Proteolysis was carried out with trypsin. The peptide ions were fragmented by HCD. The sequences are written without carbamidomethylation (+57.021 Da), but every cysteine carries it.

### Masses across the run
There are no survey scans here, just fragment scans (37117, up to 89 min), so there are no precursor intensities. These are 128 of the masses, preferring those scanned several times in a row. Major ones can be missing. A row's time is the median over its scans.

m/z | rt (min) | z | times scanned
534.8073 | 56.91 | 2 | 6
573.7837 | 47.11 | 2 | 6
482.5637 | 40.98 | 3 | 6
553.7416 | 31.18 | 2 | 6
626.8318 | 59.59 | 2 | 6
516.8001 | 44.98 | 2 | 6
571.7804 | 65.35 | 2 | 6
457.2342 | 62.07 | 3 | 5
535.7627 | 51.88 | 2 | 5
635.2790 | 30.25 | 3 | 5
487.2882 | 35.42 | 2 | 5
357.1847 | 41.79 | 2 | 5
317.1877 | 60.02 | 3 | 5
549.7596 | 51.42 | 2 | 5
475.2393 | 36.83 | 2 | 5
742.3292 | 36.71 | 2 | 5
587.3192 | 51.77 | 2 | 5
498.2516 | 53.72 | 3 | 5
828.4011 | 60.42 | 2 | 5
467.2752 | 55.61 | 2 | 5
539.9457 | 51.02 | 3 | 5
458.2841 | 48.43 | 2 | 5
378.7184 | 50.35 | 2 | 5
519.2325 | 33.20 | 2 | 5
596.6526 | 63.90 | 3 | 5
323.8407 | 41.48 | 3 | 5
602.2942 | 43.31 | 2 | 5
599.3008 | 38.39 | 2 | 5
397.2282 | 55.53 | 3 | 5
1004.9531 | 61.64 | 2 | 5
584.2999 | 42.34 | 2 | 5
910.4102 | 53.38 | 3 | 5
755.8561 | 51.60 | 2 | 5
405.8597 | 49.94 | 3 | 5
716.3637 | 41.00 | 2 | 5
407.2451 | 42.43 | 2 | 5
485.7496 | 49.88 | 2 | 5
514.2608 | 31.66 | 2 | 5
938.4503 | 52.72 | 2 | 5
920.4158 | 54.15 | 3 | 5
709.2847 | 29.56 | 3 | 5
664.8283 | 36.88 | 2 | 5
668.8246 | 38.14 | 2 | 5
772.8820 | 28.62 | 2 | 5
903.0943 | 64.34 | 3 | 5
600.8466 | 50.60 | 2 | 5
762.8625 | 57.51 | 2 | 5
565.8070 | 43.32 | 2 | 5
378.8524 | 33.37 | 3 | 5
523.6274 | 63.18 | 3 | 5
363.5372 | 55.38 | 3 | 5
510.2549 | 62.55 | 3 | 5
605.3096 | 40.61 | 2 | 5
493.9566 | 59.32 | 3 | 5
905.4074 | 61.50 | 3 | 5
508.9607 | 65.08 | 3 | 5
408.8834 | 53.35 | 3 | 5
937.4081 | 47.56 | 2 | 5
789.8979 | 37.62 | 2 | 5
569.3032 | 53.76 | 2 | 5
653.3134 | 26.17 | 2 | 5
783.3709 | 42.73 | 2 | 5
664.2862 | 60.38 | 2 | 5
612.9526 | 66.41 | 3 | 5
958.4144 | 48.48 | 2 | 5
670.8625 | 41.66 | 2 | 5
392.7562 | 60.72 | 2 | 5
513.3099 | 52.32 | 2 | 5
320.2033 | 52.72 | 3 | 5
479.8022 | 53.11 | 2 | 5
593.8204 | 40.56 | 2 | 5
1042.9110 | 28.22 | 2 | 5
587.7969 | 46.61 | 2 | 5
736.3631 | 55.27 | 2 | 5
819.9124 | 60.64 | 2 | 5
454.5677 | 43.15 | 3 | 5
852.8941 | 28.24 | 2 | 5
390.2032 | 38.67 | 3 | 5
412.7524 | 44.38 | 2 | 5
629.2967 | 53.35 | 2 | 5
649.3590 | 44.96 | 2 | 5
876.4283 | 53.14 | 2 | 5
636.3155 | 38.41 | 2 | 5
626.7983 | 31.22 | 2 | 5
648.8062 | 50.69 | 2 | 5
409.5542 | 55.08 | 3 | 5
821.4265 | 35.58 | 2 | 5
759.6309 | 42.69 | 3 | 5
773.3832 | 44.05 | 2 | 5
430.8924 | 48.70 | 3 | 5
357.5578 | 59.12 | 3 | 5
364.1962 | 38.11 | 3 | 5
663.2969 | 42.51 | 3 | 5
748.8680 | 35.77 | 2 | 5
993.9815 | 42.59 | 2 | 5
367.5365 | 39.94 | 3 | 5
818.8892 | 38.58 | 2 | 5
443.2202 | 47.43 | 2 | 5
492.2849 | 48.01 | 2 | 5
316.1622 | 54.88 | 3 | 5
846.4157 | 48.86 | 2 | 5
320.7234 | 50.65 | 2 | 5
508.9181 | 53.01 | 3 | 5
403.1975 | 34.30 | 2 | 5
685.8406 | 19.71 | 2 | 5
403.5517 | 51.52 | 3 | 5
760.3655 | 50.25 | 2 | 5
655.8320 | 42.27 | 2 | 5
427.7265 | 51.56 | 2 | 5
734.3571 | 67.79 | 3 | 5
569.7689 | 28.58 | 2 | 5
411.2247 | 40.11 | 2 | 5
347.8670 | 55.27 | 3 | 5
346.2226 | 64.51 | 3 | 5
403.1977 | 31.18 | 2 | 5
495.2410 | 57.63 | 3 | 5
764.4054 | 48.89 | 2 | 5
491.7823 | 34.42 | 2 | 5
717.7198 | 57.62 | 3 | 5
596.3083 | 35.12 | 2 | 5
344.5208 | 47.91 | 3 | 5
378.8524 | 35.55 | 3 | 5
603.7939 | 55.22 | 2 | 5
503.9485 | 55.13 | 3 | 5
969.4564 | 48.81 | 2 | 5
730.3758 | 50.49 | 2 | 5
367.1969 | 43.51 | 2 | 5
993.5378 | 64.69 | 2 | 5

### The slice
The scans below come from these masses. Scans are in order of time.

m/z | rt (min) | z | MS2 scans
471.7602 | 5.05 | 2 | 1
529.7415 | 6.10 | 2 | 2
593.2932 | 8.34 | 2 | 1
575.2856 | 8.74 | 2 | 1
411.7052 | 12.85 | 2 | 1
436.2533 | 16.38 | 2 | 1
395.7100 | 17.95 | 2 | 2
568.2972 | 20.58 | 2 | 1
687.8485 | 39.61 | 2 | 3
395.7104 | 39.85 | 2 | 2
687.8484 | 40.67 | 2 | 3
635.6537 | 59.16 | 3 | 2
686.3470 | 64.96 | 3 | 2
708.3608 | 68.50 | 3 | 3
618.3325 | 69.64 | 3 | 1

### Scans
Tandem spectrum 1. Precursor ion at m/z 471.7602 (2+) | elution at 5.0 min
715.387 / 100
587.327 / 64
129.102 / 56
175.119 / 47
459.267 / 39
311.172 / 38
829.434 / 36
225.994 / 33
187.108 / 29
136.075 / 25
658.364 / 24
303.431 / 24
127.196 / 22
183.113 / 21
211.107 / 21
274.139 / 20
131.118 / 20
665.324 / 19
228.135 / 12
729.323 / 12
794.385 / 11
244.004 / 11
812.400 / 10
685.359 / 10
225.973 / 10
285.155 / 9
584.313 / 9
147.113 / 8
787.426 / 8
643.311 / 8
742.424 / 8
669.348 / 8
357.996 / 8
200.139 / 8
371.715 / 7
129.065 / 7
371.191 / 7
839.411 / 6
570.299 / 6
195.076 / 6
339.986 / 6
Peak identities: no assignments
Rank 1: not identified

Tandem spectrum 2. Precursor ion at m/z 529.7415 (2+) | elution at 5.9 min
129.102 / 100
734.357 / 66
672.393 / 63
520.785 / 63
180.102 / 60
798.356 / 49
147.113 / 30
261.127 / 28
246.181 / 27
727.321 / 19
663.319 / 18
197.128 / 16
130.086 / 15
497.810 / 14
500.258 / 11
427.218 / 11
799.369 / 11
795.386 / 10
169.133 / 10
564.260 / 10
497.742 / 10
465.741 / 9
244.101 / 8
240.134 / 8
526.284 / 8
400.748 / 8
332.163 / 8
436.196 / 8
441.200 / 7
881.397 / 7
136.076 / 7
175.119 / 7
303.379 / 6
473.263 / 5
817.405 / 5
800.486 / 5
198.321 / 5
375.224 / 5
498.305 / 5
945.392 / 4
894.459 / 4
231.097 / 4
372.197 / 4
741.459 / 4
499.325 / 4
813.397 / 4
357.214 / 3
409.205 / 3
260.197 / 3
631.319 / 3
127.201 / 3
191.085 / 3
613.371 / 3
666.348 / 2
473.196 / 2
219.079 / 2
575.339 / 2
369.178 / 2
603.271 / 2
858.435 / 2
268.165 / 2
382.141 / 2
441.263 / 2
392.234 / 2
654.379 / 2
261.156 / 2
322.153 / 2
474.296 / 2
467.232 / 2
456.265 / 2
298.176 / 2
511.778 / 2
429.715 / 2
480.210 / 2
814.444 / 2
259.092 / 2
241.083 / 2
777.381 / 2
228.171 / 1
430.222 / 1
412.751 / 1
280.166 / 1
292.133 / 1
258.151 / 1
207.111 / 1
Peak identities: y1 +R at 175.119 | y2 +M(ox) at 322.153 | y3 +N at 436.196 | y4 +Q at 564.260 | y5 +Y at 727.321 | y6 +A at 798.356 | y7 +M(ox) at 945.392 | y7^2 at 473.196 | b2 +LM(ox) at 261.127 | b3 +A at 332.163 | y3-CH4SO at 372.197 | y4-CH4SO at 500.258 | y5-CH4SO at 663.319 | y6-CH4SO at 734.357 | y7-CH4SO at 881.397 | y7-CH4SO^2 at 441.200 | b2-CH4SO at 197.128 | b3-CH4SO at 268.165 | parent-CH4SO^2 at 497.742 | imm(Y) at 136.076
Rank 1: LM(ox)AYQNM(ox)R 0.99

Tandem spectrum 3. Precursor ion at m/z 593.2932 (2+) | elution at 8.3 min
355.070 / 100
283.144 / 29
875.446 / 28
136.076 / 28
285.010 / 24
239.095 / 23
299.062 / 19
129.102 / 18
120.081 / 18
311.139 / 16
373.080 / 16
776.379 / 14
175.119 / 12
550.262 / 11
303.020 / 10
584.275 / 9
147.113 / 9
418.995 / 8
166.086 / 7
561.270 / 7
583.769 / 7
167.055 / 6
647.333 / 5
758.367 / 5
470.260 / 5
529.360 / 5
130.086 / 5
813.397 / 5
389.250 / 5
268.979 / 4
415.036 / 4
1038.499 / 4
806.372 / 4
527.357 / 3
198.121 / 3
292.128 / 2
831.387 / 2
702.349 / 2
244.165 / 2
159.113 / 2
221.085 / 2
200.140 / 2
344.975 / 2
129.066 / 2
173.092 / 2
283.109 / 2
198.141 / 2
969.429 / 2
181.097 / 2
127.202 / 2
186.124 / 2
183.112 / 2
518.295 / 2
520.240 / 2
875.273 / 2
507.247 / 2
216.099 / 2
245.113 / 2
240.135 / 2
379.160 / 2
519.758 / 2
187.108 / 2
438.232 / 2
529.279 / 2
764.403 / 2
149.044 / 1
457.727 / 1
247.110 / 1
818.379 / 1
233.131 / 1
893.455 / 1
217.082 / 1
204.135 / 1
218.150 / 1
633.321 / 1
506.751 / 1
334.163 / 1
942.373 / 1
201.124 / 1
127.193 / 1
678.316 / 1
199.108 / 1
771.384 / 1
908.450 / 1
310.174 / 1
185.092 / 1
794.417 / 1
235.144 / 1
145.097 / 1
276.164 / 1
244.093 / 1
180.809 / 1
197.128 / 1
Peak identities: y1 +K at 147.113 | y2 +G at 204.135 | y4 +GK at 389.250 | y5 +E at 518.295 | y6 +E at 647.333 | y7 +E at 776.379 | y8 +V at 875.446 | y9^2 +Y at 519.758 | b2 +FY at 311.139 | b9^2 at 520.240 | y1-H2O at 129.102 | y1-NH3 at 130.086 | y2-H2O at 186.124 | y2-NH3 at 187.108 | y7-H2O at 758.367 | a2 at 283.144 | imm(F) at 120.081 | imm(Y) at 136.076
Rank 1: FYVEEEGKGK 0.99

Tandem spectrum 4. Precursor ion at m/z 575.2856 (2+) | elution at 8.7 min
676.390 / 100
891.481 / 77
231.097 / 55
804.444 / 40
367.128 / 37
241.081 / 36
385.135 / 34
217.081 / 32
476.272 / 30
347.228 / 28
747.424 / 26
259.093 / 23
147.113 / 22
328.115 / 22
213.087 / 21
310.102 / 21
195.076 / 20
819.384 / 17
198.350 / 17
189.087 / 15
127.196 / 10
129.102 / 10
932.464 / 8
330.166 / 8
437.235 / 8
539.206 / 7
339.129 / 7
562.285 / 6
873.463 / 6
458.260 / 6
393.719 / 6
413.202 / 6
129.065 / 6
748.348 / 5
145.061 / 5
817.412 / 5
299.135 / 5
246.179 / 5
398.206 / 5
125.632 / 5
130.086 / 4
Peak identities: y1 +K at 147.113 | y2 +V at 246.179 | y3 +T at 347.228 | y4 +E at 476.272 | y6 +TV at 676.390 | y7 +A at 747.424 | y8 +G at 804.444 | y9 +S at 891.481 | b2 +EE at 259.093 | y1-H2O at 129.102 | y1-NH3 at 130.086 | y4-H2O at 458.260 | y8-H2O^2 at 393.719 | y9-H2O at 873.463 | y9-H2O^2 at 437.235 | b2-H2O at 241.081 | b3-H2O at 328.115 | b4-H2O at 385.135 | a2 at 231.097 | internal GA at 129.065 | internal SG at 145.061 | internal ES-CO at 189.087 | internal ES at 217.081 | internal TVE at 330.166
Rank 1: EESGATVETVK 0.99

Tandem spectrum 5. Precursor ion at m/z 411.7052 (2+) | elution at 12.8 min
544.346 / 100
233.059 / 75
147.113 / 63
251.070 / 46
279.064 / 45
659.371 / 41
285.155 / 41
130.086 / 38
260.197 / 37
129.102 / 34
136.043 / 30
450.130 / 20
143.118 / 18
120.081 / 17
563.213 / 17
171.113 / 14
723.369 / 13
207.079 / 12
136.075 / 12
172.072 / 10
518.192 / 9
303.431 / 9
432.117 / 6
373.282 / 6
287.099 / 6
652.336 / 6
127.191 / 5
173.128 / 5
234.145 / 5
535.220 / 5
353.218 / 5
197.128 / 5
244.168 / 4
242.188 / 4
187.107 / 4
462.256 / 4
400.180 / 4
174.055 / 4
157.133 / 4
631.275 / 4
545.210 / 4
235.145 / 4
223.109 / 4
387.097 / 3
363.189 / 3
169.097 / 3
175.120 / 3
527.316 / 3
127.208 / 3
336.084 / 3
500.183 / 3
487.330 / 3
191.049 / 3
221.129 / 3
Peak identities: y1 +K at 147.113 | y2 +L at 260.197 | y3 +L at 373.282 | y4^2 +N at 244.168 | y5 +G at 544.346 | y6 +D at 659.371 | b2 +M(diox)D at 279.064 | b3 +G at 336.084 | b4 +N at 450.130 | b5 +L at 563.213 | y1-H2O at 129.102 | y1-NH3 at 130.086 | y2-H2O at 242.188 | y5-NH3 at 527.316 | b4-H2O at 432.117 | a1 at 136.043 | a2 at 251.070 | a5 at 535.220 | internal GN at 172.072 | internal GNL at 285.155 | internal DGN at 287.099 | internal DGNL at 400.180
Rank 1: M(diox)DGNLLK 0.90

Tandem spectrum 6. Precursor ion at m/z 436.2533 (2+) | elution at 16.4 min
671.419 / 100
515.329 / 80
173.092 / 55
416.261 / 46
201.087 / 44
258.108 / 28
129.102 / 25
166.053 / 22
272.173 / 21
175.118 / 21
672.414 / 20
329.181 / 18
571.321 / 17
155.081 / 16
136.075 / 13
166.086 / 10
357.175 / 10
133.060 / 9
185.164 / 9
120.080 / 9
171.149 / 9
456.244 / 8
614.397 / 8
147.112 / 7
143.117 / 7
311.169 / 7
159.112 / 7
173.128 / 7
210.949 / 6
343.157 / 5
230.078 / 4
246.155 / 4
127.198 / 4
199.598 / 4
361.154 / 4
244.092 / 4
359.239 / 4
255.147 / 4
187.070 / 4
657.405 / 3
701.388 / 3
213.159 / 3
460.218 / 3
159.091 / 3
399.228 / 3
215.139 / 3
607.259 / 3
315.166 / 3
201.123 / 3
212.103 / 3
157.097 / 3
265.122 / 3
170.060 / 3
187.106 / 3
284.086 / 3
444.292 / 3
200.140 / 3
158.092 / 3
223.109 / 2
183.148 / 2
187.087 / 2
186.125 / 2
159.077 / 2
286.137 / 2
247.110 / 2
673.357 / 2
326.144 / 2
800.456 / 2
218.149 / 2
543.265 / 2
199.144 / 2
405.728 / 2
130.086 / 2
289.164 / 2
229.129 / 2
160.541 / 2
Peak identities: y1 +R at 175.118 | y2 +A at 246.155 | y3 +I at 359.239 | y4 +G at 416.261 | y5 +V at 515.329 | y6 +V at 614.397 | y7 +G at 671.419 | y8 +E at 800.456 | b2 +AE at 201.087 | b3 +G at 258.108 | b4 +V at 357.175 | b5 +V at 456.244 | y1-NH3 at 158.092 | y2-NH3 at 229.129 | a2 at 173.092 | a4 at 329.181 | internal GV-CO at 129.102 | internal GV at 157.097 | internal EG-CO at 159.077 | internal VV-CO at 171.149 | internal EG at 187.070 | internal VV at 199.144 | internal EGV at 286.137
Rank 1: AEGVVGIAR 0.95

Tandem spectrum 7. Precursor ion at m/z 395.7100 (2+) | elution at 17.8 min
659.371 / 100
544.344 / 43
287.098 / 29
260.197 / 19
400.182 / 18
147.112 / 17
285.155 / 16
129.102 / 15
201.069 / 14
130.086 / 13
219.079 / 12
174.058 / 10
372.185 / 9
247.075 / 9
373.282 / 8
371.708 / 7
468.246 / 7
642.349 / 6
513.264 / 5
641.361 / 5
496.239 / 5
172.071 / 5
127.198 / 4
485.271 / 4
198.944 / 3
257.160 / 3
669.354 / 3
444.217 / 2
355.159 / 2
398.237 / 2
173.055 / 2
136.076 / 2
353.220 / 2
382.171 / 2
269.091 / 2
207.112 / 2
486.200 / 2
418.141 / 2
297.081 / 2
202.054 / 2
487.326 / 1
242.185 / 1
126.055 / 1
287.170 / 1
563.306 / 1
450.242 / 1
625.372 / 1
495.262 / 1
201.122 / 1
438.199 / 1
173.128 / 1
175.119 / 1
Against scan 5, this peptide measures about 31.99 Da lighter. The peaks in common include that scan's y1, y2, y3, y5 and y6. Shifted by that mass: that scan's b2 to 247.075, b4 to 418.141.
Peak identities: y1 +K at 147.112 | y2 +L at 260.197 | y3 +L at 373.282 | y4 +N at 487.326 | y5 +G at 544.344 | y6 +D at 659.371 | b2 +MD at 247.075 | b4 +GN at 418.141 | y1-H2O at 129.102 | y1-NH3 at 130.086 | y2-H2O at 242.185 | y6-H2O at 641.361 | y6-NH3 at 642.349 | a2 at 219.079 | internal GN at 172.071 | internal DG at 173.055 | internal GNL at 285.155 | internal DGN at 287.098 | internal GNLL at 398.237 | internal DGNL at 400.182
Rank 1: MDGNLLK 0.99

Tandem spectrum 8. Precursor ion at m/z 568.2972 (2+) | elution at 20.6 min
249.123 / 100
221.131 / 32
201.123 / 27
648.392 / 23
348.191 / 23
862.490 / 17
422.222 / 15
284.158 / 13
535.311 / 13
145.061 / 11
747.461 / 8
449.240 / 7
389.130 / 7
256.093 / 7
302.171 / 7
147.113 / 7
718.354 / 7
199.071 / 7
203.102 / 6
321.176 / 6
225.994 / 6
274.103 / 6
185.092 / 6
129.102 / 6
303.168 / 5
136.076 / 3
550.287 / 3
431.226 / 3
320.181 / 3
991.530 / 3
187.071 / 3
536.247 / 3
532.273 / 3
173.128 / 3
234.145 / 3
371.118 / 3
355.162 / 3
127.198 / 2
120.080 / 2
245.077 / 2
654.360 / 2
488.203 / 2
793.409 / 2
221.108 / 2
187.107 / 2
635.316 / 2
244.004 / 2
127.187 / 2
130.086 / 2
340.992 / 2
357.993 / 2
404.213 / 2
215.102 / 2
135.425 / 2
Peak identities: y1 +K at 147.113 | y2 +S at 234.145 | y3 +S at 321.176 | y4 +T at 422.222 | y5 +I at 535.311 | y6 +L at 648.392 | y7 +V at 747.461 | y8 +D at 862.490 | y9 +E at 991.530 | b2 +SG at 145.061 | b3 +E at 274.103 | b4 +D at 389.130 | b5 +V at 488.203 | y1-H2O at 129.102 | y1-NH3 at 130.086 | y3-H2O at 303.168 | y4-H2O at 404.213 | b3-H2O at 256.093 | b4-H2O at 371.118 | internal ITS-H2O at 284.158 | internal ITS at 302.171
Rank 1: SGEDVLITSSK 0.99

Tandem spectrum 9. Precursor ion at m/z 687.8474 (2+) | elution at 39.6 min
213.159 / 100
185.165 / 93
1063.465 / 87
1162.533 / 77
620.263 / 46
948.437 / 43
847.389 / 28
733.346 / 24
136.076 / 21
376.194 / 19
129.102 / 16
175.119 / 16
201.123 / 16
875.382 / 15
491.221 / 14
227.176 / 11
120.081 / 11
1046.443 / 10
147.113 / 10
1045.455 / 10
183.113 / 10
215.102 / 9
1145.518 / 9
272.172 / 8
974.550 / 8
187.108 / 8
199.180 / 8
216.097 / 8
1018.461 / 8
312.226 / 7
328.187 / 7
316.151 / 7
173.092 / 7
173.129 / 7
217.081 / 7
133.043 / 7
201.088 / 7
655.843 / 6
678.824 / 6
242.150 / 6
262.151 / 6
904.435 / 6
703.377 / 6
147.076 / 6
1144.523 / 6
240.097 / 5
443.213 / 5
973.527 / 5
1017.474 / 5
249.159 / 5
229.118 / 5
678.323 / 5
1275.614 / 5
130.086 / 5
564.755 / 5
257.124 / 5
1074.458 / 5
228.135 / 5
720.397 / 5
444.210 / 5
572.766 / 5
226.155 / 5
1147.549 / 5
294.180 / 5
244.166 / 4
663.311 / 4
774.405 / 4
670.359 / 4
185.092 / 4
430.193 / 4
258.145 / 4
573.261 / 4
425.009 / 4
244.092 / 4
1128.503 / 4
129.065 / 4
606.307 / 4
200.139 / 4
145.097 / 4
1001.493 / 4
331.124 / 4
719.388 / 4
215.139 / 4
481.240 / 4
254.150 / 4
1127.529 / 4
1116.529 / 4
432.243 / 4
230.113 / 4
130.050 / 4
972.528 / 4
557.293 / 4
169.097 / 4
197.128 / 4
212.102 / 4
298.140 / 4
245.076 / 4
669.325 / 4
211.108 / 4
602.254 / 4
Peak identities: y1 +R at 175.119 | y2 +S at 262.151 | y3 +N at 376.194 | y4 +D at 491.221 | y5 +E at 620.263 | y6 +I at 733.346 | y7 +N at 847.389 | y8 +T at 948.437 | y9 +D at 1063.465 | y10 +V at 1162.533 | y11 +L at 1275.614 | b2 +VL at 213.159 | b3 +V at 312.226 | y5-H2O at 602.254 | y9-H2O at 1045.455 | y9-NH3 at 1046.443 | y10-H2O at 1144.523 | y10-H2O^2 at 572.766 | y10-NH3^2 at 573.261 | a2 at 185.165 | internal VD-CO at 187.108 | internal NI-CO at 200.139 | internal VD at 215.102 | internal TN at 216.097 | internal DT at 217.081 | internal NI at 228.135 | internal ED at 245.076 | internal VDT-H2O at 298.140 | internal VDT at 316.151 | internal LVD at 328.187 | internal DTN at 331.124 | internal VDTN at 430.193 | internal DTNI at 444.210
Rank 1: VLVDTNIEDNSR 0.99

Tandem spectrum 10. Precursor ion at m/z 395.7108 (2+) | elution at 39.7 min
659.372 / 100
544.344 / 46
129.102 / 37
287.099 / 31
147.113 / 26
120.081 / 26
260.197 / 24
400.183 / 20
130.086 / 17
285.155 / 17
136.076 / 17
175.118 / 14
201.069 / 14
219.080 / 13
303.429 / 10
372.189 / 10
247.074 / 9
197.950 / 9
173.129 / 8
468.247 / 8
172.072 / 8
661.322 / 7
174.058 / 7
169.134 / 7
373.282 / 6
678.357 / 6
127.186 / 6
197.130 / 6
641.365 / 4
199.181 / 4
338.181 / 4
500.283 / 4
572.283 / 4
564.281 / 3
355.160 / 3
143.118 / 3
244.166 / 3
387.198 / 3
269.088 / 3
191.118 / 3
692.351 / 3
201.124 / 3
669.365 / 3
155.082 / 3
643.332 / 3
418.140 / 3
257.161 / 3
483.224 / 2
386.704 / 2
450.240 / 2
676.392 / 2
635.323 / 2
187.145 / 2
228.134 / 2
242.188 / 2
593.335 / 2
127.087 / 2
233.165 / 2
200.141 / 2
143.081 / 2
The same precursor as scan 7, but 22 min later. Shared peaks include that scan's b2, b4, y1, y2, y3, y5 and y6.
Peak identities: y1 +K at 147.113 | y2 +L at 260.197 | y3 +L at 373.282 | y4^2 +N at 244.166 | y5 +G at 544.344 | y6 +D at 659.372 | b2 +MD at 247.074 | b4 +GN at 418.140 | y1-H2O at 129.102 | y1-NH3 at 130.086 | y2-H2O at 242.188 | y6-H2O at 641.365 | a2 at 219.080 | parent-H2O^2 at 386.704 | parent-NH3^2 at 387.198 | internal GN at 172.072 | internal NL-CO at 200.141 | internal NL at 228.134 | internal GNL at 285.155 | internal DGN at 287.099 | internal DGNL at 400.183
Rank 1: MDGNLLK 0.99

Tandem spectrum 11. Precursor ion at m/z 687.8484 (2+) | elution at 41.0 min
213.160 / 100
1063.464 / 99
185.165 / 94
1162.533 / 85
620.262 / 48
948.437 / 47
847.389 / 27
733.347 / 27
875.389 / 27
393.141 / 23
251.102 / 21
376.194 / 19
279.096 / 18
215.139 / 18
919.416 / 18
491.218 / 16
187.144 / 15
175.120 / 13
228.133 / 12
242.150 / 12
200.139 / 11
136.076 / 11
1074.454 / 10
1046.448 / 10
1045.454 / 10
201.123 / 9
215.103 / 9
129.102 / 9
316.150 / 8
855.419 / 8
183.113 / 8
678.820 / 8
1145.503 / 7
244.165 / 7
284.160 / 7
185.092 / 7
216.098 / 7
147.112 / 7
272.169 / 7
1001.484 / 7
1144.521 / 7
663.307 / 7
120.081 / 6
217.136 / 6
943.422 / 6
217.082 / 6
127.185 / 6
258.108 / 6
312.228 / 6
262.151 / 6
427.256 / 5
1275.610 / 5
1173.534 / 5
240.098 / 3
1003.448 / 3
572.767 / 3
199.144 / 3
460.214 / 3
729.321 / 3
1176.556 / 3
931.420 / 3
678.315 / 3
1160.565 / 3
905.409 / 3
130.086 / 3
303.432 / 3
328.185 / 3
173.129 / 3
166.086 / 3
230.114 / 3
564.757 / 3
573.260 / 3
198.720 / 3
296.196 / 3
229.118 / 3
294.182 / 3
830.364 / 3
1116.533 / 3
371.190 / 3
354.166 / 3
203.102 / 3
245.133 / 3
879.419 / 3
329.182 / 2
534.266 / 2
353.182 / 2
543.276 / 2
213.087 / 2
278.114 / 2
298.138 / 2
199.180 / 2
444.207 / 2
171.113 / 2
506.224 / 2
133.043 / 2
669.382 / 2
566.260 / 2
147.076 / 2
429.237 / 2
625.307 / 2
Same precursor as scan 9. Shared peaks include that scan's y4, y5, y6, y7, y8, y9, y10 and y11.
Peak identities: y1 +R at 175.120 | y2 +S at 262.151 | y3 +N at 376.194 | y4 +D at 491.218 | y5 +E at 620.262 | y6 +I at 733.347 | y7 +N at 847.389 | y8 +T at 948.437 | y9 +D at 1063.464 | y10 +V at 1162.533 | y11 +L at 1275.610 | b2 +VL at 213.160 | b3 +V at 312.228 | b4 +D at 427.256 | y7-NH3 at 830.364 | y9-H2O at 1045.454 | y10-H2O at 1144.521 | y10-NH3 at 1145.503 | y10-H2O^2 at 572.767 | y10-NH3^2 at 573.260 | a2 at 185.165 | internal NI-CO at 200.139 | internal VD at 215.103 | internal TN at 216.098 | internal DT at 217.082 | internal NI at 228.133 | internal VDT-H2O at 298.138 | internal VDT at 316.150 | internal LVD at 328.185 | internal TNI at 329.182 | internal LVDT at 429.237 | internal DTNI at 444.207 | y9-H2O 13C at 1046.448
Rank 1: VLVDTNIEDNSR 0.99

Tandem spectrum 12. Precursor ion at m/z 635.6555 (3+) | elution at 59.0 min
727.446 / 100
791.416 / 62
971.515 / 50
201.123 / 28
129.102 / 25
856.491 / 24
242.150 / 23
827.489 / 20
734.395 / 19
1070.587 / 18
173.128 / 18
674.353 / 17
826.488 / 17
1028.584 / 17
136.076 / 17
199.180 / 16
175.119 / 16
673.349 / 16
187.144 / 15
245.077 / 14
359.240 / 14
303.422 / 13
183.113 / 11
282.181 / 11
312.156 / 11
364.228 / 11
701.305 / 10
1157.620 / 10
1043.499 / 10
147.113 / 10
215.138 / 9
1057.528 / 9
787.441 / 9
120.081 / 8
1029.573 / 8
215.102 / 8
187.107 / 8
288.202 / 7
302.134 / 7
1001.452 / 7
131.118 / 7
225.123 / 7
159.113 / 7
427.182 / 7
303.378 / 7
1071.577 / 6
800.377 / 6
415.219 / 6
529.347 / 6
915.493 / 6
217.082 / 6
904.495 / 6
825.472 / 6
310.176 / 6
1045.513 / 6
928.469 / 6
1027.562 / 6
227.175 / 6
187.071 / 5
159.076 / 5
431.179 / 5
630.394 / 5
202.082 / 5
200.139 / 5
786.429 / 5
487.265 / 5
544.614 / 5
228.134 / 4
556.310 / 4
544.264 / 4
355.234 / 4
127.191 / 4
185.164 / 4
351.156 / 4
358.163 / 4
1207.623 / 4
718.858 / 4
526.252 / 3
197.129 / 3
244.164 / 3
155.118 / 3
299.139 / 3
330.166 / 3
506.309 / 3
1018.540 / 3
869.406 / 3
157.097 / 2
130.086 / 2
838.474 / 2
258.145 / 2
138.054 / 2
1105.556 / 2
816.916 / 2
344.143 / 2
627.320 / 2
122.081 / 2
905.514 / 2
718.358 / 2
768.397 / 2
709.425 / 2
Peak identities: y1 +R at 175.119 | y2 +I at 288.202 | y3 +A at 359.240 | y4 +F at 506.309 | y7 +GGN at 734.395 | y8 +G at 791.416 | y9 +L at 904.495 | y10 +N at 1018.540 | b2 +DE at 245.077 | b6 at 701.305 | b6^2 at 351.156 | b7 +V at 800.377 | b9 +SN at 1001.452 | b8-H2O at 869.406 | a2 at 217.082 | imm(F) at 120.081
Rank 1: DEKEAQVSNLGGGNFAIR 0.99

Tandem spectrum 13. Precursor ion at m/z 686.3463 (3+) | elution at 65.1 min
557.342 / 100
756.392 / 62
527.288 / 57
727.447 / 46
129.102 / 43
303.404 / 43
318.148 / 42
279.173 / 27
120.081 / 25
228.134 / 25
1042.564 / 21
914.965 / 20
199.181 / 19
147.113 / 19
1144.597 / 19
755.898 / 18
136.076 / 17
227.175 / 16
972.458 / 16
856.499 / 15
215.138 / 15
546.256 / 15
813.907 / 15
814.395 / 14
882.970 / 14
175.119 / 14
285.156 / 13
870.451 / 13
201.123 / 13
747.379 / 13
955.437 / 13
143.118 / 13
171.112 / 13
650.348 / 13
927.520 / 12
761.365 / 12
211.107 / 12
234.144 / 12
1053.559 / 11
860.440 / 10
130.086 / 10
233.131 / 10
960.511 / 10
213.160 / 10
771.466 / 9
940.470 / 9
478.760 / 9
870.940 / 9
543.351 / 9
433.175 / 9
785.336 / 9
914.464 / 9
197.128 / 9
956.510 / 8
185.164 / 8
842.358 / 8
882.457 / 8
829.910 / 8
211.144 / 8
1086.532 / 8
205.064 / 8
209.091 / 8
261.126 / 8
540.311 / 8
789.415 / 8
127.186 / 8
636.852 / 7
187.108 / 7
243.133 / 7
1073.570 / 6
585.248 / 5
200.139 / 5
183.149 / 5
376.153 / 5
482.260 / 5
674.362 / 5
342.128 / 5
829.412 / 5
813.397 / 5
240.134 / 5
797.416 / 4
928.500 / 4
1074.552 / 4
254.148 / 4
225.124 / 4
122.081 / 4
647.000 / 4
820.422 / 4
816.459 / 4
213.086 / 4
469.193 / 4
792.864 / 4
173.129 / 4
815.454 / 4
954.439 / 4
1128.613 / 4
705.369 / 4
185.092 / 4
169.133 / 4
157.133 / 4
Peak identities: y1 +R at 175.119 | y14^2 at 820.422 | y15^2 +T at 870.940 | b5 at 546.256 | b14^2 at 756.392 | b15^2 +M(ox) at 829.910 | y7-H2O at 842.358 | y8-H2O at 955.437 | b14-H2O^2 at 747.379
Rank 1: NTTTQNPAKKLDQAM(ox)HSR 0.35

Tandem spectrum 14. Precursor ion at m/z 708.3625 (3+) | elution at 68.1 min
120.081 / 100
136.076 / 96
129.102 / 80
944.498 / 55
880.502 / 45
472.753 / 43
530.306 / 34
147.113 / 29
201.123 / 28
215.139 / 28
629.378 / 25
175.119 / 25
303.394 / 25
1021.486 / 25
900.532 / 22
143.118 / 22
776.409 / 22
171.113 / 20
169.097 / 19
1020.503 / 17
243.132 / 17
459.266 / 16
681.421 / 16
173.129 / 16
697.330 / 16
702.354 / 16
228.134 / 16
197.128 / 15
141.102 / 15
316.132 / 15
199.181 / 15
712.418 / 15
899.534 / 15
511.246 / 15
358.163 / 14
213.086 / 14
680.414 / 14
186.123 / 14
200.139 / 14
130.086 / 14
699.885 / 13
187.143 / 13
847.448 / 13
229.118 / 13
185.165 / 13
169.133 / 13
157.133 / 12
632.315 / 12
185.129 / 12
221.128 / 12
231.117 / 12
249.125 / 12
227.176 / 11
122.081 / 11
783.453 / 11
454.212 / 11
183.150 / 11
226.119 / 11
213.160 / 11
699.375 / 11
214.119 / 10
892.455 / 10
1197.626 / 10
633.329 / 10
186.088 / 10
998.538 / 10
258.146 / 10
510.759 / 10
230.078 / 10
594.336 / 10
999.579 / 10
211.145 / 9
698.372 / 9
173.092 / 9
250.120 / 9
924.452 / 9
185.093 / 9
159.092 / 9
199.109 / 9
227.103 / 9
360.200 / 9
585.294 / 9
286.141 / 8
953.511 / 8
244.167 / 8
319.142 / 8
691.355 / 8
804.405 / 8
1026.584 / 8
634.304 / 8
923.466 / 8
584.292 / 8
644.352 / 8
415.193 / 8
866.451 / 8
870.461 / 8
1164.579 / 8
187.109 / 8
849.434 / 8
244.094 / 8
Peak identities: y1 +R at 175.119 | y3 +NA at 360.200 | y4 +V at 459.266 | y5 +A at 530.306 | y6 +V at 629.378 | y7 +M(ox) at 776.409 | y8 +A at 847.448 | y9 +P at 944.498 | y9^2 at 472.753 | y11 +GY at 1164.579 | b2 +LE at 243.132 | b3 +D at 358.163 | b6 +AVG at 585.294 | b7 +L at 698.372 | y8-CH4SO at 783.453 | y9-CH4SO at 880.502 | a2 at 215.139 | parent-H2O^3 at 702.354 | internal AVG at 228.134 | internal DAV at 286.141 | internal PAM(ox) at 316.132 | internal GGFG at 319.142 | imm(F) at 120.081 | imm(Y) at 136.076
Rank 1: LEDAVGLGGFGYPAM(ox)VAVNAR 0.99

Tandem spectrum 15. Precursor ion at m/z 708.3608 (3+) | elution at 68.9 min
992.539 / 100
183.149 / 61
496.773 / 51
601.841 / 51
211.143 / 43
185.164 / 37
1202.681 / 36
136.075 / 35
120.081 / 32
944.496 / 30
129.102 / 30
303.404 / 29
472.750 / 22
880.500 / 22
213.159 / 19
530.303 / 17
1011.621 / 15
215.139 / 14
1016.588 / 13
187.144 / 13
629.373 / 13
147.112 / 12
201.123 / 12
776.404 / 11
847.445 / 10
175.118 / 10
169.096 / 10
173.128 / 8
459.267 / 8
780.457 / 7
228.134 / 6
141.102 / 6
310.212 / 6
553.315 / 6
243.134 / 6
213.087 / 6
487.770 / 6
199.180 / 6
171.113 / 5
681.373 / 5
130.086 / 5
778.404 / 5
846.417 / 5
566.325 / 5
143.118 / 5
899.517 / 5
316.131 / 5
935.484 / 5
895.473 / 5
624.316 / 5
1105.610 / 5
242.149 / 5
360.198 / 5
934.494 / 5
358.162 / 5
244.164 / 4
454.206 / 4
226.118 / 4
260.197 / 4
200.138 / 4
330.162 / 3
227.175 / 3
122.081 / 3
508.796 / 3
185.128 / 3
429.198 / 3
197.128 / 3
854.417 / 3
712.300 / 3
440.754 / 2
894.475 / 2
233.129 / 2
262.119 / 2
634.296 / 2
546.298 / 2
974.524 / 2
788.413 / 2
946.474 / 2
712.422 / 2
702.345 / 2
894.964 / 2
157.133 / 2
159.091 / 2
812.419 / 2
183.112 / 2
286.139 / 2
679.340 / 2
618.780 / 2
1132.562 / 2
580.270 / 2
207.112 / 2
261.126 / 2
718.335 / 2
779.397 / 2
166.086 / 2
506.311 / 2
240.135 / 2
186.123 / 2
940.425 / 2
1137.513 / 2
The same precursor as scan 14. Recurring here: that scan's y3, y4, y5, y6, y7, y8, y9 and y9^2.
Peak identities: y1 +R at 175.118 | y3 +NA at 360.198 | y4 +V at 459.267 | y5 +A at 530.303 | y6 +V at 629.373 | y7 +M(ox) at 776.404 | y8 +A at 847.445 | y9 +P at 944.496 | y9^2 at 472.750 | b2 +LE at 243.134 | b3 +D at 358.162 | b4 +A at 429.198 | b9 at 812.419 | y9-CH4SO at 880.500 | y9-CH4SO^2 at 440.754 | a2 at 215.139 | a3 at 330.162 | parent-H2O^3 at 702.345 | internal AVG at 228.134 | internal GGF at 262.119 | internal DAV at 286.139 | internal PAM(ox) at 316.131 | imm(F) at 120.081 | imm(Y) at 136.075
Rank 1: LEDAVGLGGFGYPAM(ox)VAVNAR 0.99

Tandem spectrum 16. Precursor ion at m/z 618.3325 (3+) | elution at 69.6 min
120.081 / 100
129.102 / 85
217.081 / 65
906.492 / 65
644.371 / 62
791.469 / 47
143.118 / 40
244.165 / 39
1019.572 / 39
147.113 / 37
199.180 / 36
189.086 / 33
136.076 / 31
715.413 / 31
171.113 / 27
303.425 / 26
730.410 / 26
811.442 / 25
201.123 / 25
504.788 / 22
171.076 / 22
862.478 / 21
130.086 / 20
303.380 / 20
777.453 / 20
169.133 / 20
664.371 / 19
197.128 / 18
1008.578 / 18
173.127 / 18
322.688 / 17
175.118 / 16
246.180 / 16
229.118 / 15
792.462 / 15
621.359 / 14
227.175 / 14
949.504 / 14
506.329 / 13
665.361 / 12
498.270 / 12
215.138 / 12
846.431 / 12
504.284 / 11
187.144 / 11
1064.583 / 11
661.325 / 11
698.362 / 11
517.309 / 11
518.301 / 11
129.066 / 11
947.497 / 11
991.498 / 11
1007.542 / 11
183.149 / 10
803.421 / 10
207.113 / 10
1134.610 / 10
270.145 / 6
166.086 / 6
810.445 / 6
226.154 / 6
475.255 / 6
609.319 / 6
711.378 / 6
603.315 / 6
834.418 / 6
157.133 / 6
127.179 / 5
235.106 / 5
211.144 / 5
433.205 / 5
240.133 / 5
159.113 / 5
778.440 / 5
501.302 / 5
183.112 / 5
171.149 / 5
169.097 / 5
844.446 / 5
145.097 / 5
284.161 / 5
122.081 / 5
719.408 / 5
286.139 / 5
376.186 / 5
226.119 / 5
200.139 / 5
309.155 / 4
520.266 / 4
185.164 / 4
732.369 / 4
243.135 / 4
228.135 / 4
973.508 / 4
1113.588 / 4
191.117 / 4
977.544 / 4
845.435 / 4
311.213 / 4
Peak identities: y1 +K at 147.113 | y6 at 644.371 | y6^2 at 322.688 | y7 +A at 715.413 | y8 +F at 862.478 | y9 +S at 949.504 | y9^2 at 475.255 | b2 +GL at 171.113 | b7 at 803.421 | b9 +TS at 991.498 | y1-H2O at 129.102 | y1-NH3 at 130.086 | y8-NH3 at 845.435 | b9-H2O at 973.508 | a2 at 143.118 | imm(F) at 120.081
Rank 1: GLKLEFDTSFAPNTGKK 0.90

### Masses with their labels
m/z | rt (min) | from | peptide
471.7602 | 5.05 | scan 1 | unknown
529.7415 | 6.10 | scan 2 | LM(ox)AYQNM(ox)R
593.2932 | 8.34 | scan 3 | FYVEEEGKGK
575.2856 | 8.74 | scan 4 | EESGATVETVK
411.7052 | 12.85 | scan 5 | M(diox)DGNLLK
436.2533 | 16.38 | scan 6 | AEGVVGIAR
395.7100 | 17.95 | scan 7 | MDGNLLK
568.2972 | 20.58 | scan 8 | SGEDVLITSSK
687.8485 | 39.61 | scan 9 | VLVDTNIEDNSR
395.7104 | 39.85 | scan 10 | MDGNLLK
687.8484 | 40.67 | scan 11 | VLVDTNIEDNSR
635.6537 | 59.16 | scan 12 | DEKEAQVSNLGGGNFAIR
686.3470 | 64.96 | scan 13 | NTTTQNPAKKLDQAM(ox)HSR (only a guess)
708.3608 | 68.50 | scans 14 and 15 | LEDAVGLGGFGYPAM(ox)VAVNAR
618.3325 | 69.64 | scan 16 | GLKLEFDTSFAPNTGKK